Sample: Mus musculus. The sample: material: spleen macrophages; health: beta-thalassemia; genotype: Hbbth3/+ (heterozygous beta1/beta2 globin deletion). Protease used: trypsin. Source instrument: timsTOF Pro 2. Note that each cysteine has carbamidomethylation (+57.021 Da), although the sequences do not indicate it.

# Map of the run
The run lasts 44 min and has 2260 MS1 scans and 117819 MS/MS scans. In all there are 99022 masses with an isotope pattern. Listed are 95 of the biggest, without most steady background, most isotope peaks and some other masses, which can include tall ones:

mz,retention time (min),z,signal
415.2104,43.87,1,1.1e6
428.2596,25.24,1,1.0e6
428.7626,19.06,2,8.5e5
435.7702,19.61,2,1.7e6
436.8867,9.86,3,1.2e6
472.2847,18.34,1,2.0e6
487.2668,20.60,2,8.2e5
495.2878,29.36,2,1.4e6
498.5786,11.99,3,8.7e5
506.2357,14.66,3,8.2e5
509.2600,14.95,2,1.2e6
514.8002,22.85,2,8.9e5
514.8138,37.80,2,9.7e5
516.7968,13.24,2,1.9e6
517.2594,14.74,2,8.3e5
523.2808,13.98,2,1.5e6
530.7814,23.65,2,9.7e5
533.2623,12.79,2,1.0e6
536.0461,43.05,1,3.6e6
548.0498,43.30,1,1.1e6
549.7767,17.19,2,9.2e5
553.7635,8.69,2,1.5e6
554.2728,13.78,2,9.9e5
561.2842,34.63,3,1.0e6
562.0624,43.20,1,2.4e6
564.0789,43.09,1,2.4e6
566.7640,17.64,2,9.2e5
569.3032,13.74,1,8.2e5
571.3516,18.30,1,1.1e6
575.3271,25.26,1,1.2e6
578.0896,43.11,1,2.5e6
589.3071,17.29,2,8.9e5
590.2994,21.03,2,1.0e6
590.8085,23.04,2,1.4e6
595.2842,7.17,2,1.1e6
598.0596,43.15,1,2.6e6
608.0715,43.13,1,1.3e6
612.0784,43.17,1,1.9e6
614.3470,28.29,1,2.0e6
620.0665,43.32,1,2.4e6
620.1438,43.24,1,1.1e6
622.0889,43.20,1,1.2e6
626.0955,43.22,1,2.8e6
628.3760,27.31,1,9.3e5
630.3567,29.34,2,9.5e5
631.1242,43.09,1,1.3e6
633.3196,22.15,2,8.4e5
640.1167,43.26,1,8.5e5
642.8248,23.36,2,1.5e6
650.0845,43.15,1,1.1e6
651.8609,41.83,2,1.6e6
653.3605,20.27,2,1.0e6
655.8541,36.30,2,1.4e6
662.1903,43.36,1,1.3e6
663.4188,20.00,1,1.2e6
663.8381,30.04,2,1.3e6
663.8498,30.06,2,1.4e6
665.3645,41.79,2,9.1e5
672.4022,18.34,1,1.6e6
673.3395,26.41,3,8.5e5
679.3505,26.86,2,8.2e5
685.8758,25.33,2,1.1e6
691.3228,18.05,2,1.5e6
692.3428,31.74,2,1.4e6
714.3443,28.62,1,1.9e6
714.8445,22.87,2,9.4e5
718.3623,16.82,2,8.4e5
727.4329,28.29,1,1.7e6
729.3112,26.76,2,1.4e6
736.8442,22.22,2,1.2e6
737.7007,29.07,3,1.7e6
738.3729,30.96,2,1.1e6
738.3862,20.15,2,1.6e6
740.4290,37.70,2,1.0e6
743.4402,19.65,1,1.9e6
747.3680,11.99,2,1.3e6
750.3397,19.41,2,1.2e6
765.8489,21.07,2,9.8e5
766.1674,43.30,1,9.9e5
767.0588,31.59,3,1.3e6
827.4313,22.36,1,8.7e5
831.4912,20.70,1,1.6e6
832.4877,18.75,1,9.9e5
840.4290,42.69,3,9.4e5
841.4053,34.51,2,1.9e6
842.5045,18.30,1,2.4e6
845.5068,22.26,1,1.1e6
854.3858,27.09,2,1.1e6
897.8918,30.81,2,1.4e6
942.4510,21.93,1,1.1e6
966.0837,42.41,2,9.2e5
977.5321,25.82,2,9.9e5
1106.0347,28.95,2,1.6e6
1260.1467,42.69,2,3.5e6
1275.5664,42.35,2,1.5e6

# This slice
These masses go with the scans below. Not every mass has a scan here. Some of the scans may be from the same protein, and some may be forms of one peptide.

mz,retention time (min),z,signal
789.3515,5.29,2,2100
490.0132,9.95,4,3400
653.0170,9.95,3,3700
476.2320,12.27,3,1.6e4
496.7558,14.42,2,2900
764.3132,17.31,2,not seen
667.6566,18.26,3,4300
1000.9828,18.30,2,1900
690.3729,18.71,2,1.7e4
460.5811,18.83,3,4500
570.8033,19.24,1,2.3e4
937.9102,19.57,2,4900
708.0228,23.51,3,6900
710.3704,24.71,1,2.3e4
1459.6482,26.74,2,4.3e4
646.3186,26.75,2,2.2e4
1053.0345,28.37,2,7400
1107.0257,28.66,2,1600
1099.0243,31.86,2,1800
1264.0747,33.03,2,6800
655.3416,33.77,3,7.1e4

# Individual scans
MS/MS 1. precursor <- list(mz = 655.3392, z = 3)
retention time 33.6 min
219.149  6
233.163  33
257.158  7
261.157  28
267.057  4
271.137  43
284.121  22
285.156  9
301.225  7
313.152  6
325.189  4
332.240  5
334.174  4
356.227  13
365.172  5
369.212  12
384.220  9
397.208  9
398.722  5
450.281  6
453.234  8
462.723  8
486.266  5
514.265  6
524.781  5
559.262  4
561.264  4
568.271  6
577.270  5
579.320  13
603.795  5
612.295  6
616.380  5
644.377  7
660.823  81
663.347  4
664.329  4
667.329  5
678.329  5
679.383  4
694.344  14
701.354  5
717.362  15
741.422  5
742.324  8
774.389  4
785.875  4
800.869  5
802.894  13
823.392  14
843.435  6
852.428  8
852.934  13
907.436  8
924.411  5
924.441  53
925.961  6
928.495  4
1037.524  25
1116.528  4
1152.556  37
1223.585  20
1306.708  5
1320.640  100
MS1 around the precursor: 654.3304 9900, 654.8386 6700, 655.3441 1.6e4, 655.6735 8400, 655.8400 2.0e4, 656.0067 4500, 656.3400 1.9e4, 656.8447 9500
Assignments:
mz,ion
450.281,y3
579.320,y4
694.344,y5
823.392,y6
924.441,y7
462.723,y7(2+)
1037.524,y8
1152.556,y9
1223.585,y10
612.295,y10(2+)
1320.640,y11
660.823,y11(2+)
717.362,y12(2+)
774.389,y13(2+)
802.894,y14(2+)
852.428,y15(2+)
925.961,y16(2+)
261.157,b2
644.377,b6
741.422,b7
568.271,y9-NH3(2+)
603.795,y10-NH3(2+)
843.435,y15-H2O(2+)
514.265,b5-NH3
233.163,a2
616.380,a6
271.137,int VGN
284.121,int PAD
285.156,int GNL
384.220,int VGNL
397.208,int LPAD
852.934,y15(2+)+i
Likeliest peptide: LFVGNLPADITEDEFKR - confident

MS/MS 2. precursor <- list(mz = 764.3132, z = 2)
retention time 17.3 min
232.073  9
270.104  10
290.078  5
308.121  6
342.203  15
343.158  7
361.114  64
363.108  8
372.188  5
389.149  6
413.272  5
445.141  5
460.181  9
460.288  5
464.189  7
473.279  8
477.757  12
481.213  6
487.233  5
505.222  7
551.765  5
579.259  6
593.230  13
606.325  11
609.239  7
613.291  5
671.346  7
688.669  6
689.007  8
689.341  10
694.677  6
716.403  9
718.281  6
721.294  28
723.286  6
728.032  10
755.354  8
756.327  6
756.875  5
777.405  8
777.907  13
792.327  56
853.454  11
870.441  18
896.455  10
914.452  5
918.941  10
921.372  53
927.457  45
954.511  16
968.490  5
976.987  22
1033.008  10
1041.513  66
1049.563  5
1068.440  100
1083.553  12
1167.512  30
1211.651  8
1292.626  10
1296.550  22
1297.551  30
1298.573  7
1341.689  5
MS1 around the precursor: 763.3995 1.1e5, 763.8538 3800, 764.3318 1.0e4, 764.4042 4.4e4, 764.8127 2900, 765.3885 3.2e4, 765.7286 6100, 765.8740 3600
Assignments:
mz,ion
464.189,y3
593.230,y4
721.294,y5
792.327,y6
921.372,y7
1068.440,y8
1167.512,y9
1296.550,y10
232.073,b2
361.114,b3
460.181,b4
718.281,b6-H2O
290.078,int CE
389.149,int CEV
1297.551,y10+i
Likeliest peptide: ACEVFEAQECER - confident

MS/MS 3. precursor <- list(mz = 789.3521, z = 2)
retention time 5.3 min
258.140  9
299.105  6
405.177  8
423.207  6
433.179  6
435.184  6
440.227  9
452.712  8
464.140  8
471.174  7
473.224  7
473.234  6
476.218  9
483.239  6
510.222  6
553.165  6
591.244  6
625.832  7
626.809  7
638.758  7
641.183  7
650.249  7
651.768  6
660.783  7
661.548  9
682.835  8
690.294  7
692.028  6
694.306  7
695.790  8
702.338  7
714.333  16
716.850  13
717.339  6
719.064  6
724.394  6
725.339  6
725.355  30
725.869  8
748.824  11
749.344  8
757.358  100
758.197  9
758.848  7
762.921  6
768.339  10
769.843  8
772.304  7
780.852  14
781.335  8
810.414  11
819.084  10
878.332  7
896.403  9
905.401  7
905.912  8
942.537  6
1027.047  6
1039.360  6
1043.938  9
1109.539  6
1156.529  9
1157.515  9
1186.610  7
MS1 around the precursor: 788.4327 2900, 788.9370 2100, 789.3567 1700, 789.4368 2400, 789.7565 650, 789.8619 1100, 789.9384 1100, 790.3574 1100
Assignments:
mz,ion
433.179,b3
258.140,y2-NH3
405.177,y3-NH3
702.338,y6-CH4SO
757.358,precursor-CH4SO(2+)
780.852,precursor-NH3(2+)
Likeliest peptide: RM[Oxidation]EELHSQEM[Oxidation]QK - tentative

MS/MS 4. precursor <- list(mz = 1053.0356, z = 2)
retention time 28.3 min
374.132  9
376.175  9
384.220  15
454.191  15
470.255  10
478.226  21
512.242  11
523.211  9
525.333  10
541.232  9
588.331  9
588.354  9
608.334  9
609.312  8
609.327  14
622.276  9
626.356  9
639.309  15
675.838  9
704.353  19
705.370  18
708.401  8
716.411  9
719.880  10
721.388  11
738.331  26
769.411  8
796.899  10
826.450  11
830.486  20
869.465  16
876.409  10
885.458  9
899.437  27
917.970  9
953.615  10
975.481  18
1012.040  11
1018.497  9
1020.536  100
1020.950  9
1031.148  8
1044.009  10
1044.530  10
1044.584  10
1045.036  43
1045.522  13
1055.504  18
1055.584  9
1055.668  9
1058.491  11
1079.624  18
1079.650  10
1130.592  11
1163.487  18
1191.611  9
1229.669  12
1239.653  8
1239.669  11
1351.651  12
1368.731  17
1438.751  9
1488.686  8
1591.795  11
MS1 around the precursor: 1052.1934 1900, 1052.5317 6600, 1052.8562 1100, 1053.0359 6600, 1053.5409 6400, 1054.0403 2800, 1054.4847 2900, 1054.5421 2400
Assignments:
mz,ion
588.354,y5
1079.624,y9
1239.669,y10
1438.751,y12
719.880,y12(2+)
769.411,y13(2+)
826.450,y14(2+)
454.191,b4
738.331,b7
1163.487,b10
675.838,y11-NH3(2+)
1044.009,precursor-H2O(2+)
1044.530,precursor-NH3(2+)
Likeliest peptide: [Gln->pyro-Glu]-QQVDNVAQCHIQLAQTLR - fairly confident
Likely interfering peptide: VGNIEIKDLM[Oxidation]VGDEASELR/2 at m/z 1052.53, with b4 384.220, y6 704.353, b8 869.465, y14 1591.795

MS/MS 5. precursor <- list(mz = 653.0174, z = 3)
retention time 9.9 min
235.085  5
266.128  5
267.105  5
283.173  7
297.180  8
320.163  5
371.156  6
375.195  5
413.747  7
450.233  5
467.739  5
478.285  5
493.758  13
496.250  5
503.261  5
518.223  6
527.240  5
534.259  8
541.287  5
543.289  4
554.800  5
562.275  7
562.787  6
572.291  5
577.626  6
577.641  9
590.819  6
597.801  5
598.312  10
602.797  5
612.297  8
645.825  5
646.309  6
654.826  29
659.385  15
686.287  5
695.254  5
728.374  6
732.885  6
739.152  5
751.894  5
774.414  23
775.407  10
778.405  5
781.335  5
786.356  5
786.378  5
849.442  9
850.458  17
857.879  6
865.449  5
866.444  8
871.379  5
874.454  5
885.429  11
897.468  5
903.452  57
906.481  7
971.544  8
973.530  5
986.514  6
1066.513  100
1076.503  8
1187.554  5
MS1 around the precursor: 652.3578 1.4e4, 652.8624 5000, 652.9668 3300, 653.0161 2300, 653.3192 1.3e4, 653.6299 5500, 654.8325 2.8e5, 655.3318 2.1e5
Assignments:
mz,ion
778.405,y7
849.442,y8
986.514,y9
493.758,y9(2+)
865.449,y16(2+)
971.544,b9
554.800,b10(2+)
503.261,y4-H2O
906.481,y17-NH3(2+)
534.259,b5-NH3
897.468,b17-NH3(2+)
Likeliest peptide: KVEHGALVHHAGTVTCLK - tentative

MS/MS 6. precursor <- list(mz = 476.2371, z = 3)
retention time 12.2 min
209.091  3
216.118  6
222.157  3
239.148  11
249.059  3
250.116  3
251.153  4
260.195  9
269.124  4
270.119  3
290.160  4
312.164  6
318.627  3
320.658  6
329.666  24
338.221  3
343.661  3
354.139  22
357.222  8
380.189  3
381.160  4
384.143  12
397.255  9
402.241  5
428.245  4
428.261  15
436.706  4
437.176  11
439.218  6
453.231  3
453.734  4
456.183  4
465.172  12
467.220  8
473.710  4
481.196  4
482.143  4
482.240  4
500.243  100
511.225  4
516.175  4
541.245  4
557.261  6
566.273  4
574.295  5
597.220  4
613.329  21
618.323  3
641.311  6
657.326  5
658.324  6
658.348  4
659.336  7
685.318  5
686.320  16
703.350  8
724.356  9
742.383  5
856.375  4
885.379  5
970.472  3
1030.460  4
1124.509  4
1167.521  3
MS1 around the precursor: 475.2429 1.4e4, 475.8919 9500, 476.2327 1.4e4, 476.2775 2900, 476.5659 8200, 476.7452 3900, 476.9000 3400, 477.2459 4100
Assignments:
mz,ion
260.195,y2
397.255,y3
613.329,y5
500.243,b4
686.320,b5
343.661,b5(2+)
1030.460,b8
1167.521,b9
724.356,y6-NH3
239.148,b2-NH3
482.240,b4-H2O
357.222,a3
658.324,a5
354.139,int SEH
380.189,int EHI
467.220,int SEHI
Likeliest peptide: VREDWQSEHIK - confident

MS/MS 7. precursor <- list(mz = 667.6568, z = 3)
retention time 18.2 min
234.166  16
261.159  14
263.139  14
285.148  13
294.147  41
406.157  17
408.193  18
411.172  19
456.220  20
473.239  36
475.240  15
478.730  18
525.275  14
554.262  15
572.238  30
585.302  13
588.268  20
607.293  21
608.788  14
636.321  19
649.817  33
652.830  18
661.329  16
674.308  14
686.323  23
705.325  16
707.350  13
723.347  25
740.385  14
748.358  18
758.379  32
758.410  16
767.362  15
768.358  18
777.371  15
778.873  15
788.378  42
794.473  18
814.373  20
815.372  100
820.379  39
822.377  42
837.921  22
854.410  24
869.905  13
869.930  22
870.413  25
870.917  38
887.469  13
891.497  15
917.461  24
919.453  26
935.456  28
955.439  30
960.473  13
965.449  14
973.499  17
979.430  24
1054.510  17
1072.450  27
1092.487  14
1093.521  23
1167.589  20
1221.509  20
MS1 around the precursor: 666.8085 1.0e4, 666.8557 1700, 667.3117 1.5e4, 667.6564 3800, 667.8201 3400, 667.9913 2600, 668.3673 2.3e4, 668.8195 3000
Assignments:
mz,ion
294.147,y2
572.238,y4
822.377,y6
935.456,y7
748.358,y12(2+)
820.379,y14(2+)
869.930,y15(2+)
919.453,y16(2+)
263.139,b2
965.449,b9
854.410,b15(2+)
758.379,y6-CH4SO
917.461,y7-H2O
768.358,y13-NH3(2+)
837.921,y15-CH4SO(2+)
649.817,b12-H2O(2+)
788.378,b14-NH3(2+)
Likeliest peptide: YVVSGSKDETIHIYDM[Oxidation]K - confident

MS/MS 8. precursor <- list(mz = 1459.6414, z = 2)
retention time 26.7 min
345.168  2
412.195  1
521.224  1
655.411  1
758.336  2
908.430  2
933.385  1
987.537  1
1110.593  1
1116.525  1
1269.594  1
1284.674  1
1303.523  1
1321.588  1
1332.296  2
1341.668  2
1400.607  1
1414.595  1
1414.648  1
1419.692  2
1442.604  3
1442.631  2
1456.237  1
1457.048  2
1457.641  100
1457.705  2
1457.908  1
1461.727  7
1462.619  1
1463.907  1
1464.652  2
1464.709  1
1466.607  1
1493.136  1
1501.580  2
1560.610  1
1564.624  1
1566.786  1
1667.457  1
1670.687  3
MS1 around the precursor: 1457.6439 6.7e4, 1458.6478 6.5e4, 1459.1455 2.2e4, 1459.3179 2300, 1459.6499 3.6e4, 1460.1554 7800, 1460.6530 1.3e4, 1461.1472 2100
Assignments: -
Likeliest peptide: unidentified

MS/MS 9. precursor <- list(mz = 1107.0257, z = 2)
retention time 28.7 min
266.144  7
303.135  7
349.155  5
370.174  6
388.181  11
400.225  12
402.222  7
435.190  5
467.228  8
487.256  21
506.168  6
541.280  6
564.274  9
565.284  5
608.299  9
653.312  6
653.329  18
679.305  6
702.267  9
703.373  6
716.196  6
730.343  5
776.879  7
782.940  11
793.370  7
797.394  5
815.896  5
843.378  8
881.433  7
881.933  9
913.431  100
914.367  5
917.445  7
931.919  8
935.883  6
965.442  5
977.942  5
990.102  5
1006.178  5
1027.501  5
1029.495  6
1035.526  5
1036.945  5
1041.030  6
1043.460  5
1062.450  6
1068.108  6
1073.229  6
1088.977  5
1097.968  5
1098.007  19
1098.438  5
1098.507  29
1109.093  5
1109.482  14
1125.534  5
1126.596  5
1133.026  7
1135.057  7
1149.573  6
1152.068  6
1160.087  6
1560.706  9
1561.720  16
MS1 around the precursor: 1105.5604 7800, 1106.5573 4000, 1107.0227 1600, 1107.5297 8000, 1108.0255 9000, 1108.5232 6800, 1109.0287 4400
Assignments:
mz,ion
400.225,y3
487.256,y4
797.394,y6
1560.706,y12
913.431,y15(2+)
388.181,b4
653.329,b7
881.433,y15-CH4SO(2+)
370.174,b4-H2O
467.228,b5-H2O
564.274,b6-H2O
1098.007,precursor-H2O(2+)
1098.507,precursor-NH3(2+)
881.933,y15-CH4SO(2+)+i
1561.720,y12+i
Likeliest peptide: TGQTPPAPIM[Oxidation]YENFYSPQR - fairly confident

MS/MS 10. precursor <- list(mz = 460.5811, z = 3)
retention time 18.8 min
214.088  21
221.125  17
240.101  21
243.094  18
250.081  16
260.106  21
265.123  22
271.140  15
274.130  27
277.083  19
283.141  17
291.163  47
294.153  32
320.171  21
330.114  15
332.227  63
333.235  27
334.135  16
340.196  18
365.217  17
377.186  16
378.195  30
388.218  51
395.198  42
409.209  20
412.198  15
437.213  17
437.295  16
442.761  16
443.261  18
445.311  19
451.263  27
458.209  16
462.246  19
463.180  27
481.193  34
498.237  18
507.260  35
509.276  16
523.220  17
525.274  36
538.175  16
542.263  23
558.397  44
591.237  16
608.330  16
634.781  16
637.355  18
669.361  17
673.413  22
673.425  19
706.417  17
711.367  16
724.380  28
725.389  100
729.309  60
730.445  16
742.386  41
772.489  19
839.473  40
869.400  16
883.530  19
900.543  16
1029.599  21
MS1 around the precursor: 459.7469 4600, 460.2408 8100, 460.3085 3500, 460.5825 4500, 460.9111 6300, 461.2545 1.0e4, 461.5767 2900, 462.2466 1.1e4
Assignments:
mz,ion
291.163,y3
388.218,y4
525.274,y5
725.389,y7
294.153,b3
395.198,b4
542.263,b5
742.386,b7
507.260,y5-H2O
377.186,b4-H2O
637.355,b6-H2O
724.380,b7-H2O
451.263,int LSIH
Likeliest peptide: GHVTFLSIHPSGK - confident

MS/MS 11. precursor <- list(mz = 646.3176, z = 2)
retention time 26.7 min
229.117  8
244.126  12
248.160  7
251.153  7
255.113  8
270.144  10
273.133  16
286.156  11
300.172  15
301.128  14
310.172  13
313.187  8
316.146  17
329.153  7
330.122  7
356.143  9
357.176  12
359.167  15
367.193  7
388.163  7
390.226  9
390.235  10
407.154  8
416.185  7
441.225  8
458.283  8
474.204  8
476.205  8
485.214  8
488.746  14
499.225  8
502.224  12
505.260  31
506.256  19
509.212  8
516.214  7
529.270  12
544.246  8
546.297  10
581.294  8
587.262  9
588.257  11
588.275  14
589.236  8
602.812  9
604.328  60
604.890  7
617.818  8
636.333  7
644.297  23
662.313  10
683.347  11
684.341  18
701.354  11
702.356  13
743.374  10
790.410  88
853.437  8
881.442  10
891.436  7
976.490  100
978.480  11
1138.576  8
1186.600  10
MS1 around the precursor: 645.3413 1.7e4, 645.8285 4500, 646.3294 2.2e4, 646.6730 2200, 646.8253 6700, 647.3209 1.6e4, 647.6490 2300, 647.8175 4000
Assignments:
mz,ion
390.235,y3
505.260,y4
604.328,y5
790.410,y6
976.490,y7
488.746,y7(2+)
316.146,b3
502.224,b4
244.126,y2-H2O
587.262,int WWVD
Likeliest peptide: DSIWWVDKDK - confident

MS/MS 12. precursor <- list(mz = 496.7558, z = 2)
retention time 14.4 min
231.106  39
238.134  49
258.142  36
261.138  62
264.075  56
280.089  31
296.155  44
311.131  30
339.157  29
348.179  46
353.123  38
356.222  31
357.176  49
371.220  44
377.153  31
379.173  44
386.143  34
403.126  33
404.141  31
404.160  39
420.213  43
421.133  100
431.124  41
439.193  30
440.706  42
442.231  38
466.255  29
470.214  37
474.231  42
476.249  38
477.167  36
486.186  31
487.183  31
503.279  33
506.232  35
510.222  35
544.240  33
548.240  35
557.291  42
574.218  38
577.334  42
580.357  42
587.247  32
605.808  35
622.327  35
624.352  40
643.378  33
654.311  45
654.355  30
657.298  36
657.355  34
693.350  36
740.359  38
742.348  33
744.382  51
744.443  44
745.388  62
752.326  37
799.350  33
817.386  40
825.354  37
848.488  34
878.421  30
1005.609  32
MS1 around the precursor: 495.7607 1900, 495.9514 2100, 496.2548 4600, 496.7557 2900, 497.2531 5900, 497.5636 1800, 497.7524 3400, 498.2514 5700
Assignments: -
Likeliest peptide: not identified

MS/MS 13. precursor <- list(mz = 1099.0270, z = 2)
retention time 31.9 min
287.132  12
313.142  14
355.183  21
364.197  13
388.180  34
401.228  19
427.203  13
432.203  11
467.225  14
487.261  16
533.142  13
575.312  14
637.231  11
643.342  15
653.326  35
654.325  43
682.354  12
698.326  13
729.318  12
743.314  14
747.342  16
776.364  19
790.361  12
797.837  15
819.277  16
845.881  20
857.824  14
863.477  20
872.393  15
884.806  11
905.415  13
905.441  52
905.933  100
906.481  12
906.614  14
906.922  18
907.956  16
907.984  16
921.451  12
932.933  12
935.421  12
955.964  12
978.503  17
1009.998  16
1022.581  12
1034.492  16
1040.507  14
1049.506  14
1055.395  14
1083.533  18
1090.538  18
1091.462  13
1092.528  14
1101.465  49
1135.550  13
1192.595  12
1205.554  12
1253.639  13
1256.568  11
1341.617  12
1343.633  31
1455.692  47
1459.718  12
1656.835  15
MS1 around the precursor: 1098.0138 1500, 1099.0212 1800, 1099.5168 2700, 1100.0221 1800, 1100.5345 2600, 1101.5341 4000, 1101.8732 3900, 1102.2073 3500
Against scan 9, this peptide measures about 16.00 Da lighter. Recurring here: scan 9's b4, b7 and y4. Shifted by that mass, divided by the ion's charge: that scan's y15(2+) to 905.441.
Assignments:
mz,ion
487.261,y4
905.441,y15(2+)
955.964,y16(2+)
287.132,b3
388.180,b4
653.326,b7
863.477,b9
467.225,b5-H2O
Likeliest peptide: TGQTPPAPIMYENFYSPQR - fairly confident

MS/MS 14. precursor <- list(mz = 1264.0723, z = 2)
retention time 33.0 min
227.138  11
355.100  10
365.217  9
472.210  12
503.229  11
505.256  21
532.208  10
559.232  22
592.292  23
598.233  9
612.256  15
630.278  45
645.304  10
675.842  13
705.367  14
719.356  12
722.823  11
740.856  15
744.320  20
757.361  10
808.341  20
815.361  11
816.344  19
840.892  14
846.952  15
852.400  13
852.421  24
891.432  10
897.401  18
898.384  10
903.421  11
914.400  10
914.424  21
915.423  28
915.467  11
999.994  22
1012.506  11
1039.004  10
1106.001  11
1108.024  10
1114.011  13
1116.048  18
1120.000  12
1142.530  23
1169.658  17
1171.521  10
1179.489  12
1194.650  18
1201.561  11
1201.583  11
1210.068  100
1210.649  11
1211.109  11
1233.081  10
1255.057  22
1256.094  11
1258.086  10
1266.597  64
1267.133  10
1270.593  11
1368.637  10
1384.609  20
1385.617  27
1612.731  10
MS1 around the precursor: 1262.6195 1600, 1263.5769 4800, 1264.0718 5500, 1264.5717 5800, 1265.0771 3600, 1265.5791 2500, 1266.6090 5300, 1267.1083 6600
Assignments: -
Likeliest peptide: none found

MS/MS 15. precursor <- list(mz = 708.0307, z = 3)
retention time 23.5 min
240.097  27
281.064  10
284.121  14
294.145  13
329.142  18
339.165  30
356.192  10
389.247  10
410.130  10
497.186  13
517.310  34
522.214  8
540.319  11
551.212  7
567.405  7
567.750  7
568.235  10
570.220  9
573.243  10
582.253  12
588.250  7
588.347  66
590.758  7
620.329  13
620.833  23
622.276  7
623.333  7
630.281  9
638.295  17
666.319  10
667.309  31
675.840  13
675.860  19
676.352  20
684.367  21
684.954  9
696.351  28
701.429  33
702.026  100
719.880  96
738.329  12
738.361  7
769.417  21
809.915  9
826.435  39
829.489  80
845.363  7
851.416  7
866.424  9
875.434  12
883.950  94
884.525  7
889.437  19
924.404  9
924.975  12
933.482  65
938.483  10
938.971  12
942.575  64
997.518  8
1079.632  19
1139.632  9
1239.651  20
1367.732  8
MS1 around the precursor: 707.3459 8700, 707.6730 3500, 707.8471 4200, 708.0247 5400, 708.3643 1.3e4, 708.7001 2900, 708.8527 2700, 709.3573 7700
Compared with scan 4, the neutral mass is about 17.01 Da heavier. The peaks in common include that scan's y5, y9, y10, y12(2+), y13(2+) and y14(2+).
Assignments:
mz,ion
389.247,y3
517.310,y4
588.347,y5
701.429,y6
829.489,y7
942.575,y8
1079.632,y9
540.319,y9(2+)
1239.651,y10
620.329,y10(2+)
1367.732,y11
684.367,y11(2+)
719.880,y12(2+)
769.417,y13(2+)
826.435,y14(2+)
883.950,y15(2+)
933.482,y16(2+)
997.518,y17(2+)
356.192,b3
590.758,b10(2+)
675.860,y11-NH3(2+)
875.434,y15-NH3(2+)
924.975,y16-NH3(2+)
240.097,b2-NH3
339.165,b3-NH3
568.235,b5-NH3
666.319,b6-H2O
667.309,b6-NH3
738.329,b7-NH3
582.253,b10-NH3(2+)
638.295,b11-H2O(2+)
702.026,precursor-H2O(3+)
Likeliest peptide: QQVDNVAQCHIQLAQTLR - confident

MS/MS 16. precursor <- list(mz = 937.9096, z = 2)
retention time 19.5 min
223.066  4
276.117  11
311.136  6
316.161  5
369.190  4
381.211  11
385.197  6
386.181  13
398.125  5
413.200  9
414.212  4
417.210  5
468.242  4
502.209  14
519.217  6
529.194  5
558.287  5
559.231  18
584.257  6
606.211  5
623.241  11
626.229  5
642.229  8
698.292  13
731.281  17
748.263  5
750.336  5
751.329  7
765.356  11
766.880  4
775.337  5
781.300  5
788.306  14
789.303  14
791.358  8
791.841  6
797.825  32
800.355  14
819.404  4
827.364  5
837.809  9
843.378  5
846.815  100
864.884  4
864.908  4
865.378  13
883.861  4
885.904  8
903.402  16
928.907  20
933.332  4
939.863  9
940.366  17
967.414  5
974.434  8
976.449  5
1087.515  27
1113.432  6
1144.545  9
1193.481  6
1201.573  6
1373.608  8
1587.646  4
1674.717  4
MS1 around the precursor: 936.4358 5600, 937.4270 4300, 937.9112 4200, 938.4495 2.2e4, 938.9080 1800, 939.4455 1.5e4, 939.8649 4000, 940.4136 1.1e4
Assignments:
mz,ion
276.117,y2
502.209,y4
559.231,y5
731.281,y7
788.306,y8
386.181,b3
775.337,b6
903.402,b7
974.434,b8
1087.515,b9
1144.545,b10
1201.573,b11
1373.608,b13
800.355,b15(2+)
864.884,b16(2+)
791.358,b15-H2O(2+)
791.841,b15-NH3(2+)
928.907,precursor-H2O(2+)
789.303,y8+i
Likeliest peptide: KPCPYEQALGGDGPEEQ - confident

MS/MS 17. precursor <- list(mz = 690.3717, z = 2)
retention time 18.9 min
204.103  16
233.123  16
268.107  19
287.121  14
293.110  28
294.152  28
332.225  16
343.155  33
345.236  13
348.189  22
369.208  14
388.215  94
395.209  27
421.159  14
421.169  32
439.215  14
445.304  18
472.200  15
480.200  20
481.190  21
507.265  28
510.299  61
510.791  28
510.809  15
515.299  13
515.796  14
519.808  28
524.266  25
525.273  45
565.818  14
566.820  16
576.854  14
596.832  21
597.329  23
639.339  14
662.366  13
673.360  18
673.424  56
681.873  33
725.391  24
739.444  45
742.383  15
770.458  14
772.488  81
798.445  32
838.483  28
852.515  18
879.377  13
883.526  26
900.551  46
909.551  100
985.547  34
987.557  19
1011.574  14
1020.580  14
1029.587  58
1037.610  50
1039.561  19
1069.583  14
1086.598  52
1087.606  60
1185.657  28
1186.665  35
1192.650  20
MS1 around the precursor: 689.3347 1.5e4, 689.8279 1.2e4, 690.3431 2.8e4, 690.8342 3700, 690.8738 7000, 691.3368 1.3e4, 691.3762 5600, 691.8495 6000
Same neutral mass as scan 10, in a different charge state and at about the same time. The peaks in common include scan 10's b3, b4, b7, y4, y5 and y7.
Assignments:
mz,ion
388.215,y4
525.273,y5
725.391,y7
838.483,y8
985.547,y9
1086.598,y10
1185.657,y11
294.152,b3
395.209,b4
742.383,b7
507.265,y5-H2O
1069.583,y10-NH3
524.266,b5-H2O
681.873,precursor-NH3(2+)
348.189,int VTF
1087.606,y10+i
1186.665,y11+i
Likeliest peptide: GHVTFLSIHPSGK - confident

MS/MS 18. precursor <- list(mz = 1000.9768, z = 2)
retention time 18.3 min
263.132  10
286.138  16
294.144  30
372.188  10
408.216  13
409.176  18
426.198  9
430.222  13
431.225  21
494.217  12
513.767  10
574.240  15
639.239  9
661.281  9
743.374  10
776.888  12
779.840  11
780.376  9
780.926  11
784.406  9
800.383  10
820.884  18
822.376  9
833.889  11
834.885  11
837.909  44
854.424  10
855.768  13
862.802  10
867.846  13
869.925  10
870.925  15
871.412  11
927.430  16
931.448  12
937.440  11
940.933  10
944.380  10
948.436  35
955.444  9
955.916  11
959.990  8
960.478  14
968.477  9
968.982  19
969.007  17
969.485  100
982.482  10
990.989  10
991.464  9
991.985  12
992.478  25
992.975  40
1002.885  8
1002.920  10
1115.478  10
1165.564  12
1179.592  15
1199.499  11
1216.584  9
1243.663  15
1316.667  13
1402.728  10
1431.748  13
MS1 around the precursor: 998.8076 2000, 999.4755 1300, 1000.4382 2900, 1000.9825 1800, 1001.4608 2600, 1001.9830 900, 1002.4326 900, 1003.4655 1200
The same neutral mass as scan 7, at another charge and at about the same time. Recurring here: that scan's b15(2+), y2, y6 and y15(2+).
Assignments:
mz,ion
294.144,y2
409.176,y3
822.376,y6
1165.564,y9
869.925,y15(2+)
1179.592,b11
1316.667,b12
854.424,b15(2+)
1216.584,y10-CH4SO
431.225,b4-H2O
948.436,b9-NH3
991.985,precursor-H2O(2+)
992.478,precursor-NH3(2+)
992.975,precursor-NH3(2+)+i
Likeliest peptide: YVVSGSKDETIHIYDM[Oxidation]K - fairly confident

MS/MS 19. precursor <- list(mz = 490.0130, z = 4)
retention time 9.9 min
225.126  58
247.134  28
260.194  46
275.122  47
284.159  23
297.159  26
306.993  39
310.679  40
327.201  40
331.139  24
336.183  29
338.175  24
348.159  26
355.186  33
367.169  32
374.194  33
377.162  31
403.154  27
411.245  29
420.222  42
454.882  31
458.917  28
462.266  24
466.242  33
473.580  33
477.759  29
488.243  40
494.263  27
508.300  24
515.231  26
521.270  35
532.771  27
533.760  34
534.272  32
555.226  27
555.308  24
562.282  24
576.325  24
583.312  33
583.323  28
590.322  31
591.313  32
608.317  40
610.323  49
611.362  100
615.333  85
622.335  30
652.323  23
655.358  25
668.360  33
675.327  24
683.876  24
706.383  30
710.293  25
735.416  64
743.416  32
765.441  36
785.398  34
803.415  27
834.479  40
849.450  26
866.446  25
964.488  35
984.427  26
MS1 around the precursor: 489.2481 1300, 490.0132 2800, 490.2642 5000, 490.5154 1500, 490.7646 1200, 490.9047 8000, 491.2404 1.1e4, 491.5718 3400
Assignments:
mz,ion
260.194,y2
420.222,y3
521.270,y4
310.679,y5(2+)
849.450,y8
562.282,y10(2+)
668.360,y12(2+)
610.323,y17(3+)
494.263,b4
622.335,b6
735.416,b7
834.479,b8
590.322,b11(2+)
534.272,b5-NH3
477.759,b9-NH3(2+)
367.169,int HAGT
374.194,int VHH
Likeliest peptide: KVEHGALVHHAGTVTCLK - confident

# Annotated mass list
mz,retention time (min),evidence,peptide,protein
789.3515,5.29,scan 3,RM[Oxidation]EELHSQEM[Oxidation]QK (uncertain),"Sfpq, if the peptide is right"
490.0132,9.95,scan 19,KVEHGALVHHAGTVTCLK,Pak1ip1
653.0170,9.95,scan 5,KVEHGALVHHAGTVTCLK (uncertain),"Pak1ip1, if the peptide is right"
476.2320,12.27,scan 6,VREDWQSEHIK,Pstpip2
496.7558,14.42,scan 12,unassigned,-
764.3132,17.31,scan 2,ACEVFEAQECER,Pstpip2
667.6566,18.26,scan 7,YVVSGSKDETIHIYDM[Oxidation]K,Pak1ip1
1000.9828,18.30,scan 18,YVVSGSKDETIHIYDM[Oxidation]K,Pak1ip1
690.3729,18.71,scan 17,GHVTFLSIHPSGK,Pak1ip1
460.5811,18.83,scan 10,GHVTFLSIHPSGK,Pak1ip1
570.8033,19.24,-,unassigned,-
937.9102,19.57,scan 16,KPCPYEQALGGDGPEEQ,Unc93b1
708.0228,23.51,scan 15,QQVDNVAQCHIQLAQTLR,Pstpip2
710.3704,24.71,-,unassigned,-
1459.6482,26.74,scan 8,unassigned,-
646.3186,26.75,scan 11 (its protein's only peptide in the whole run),DSIWWVDKDK,Spi1 (rests on one peptide)
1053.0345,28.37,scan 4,[Gln->pyro-Glu]-QQVDNVAQCHIQLAQTLR,Pstpip2
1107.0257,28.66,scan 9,TGQTPPAPIM[Oxidation]YENFYSPQR,Pstpip2
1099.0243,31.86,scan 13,TGQTPPAPIMYENFYSPQR,Pstpip2
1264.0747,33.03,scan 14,unassigned,-
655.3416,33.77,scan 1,LFVGNLPADITEDEFKR,Sfpq

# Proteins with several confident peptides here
- Scans 2, 4, 6, 9, 13 and 15: 4 peptides of Proline-serine-threonine phosphatase-interacting protein 2 (Pstpip2, Q99M15). These scans cover residues 82-99, 201-223 and 274-292 of its 334 residues.
- Scans 7, 10, 17, 18 and 19: 3 peptides of p21-activated protein kinase-interacting protein 1 (Pak1ip1, Q9DCE5). These scans cover residues 54-70, 72-89 and 124-136 of its 382 residues. Scan 5 may belong here too.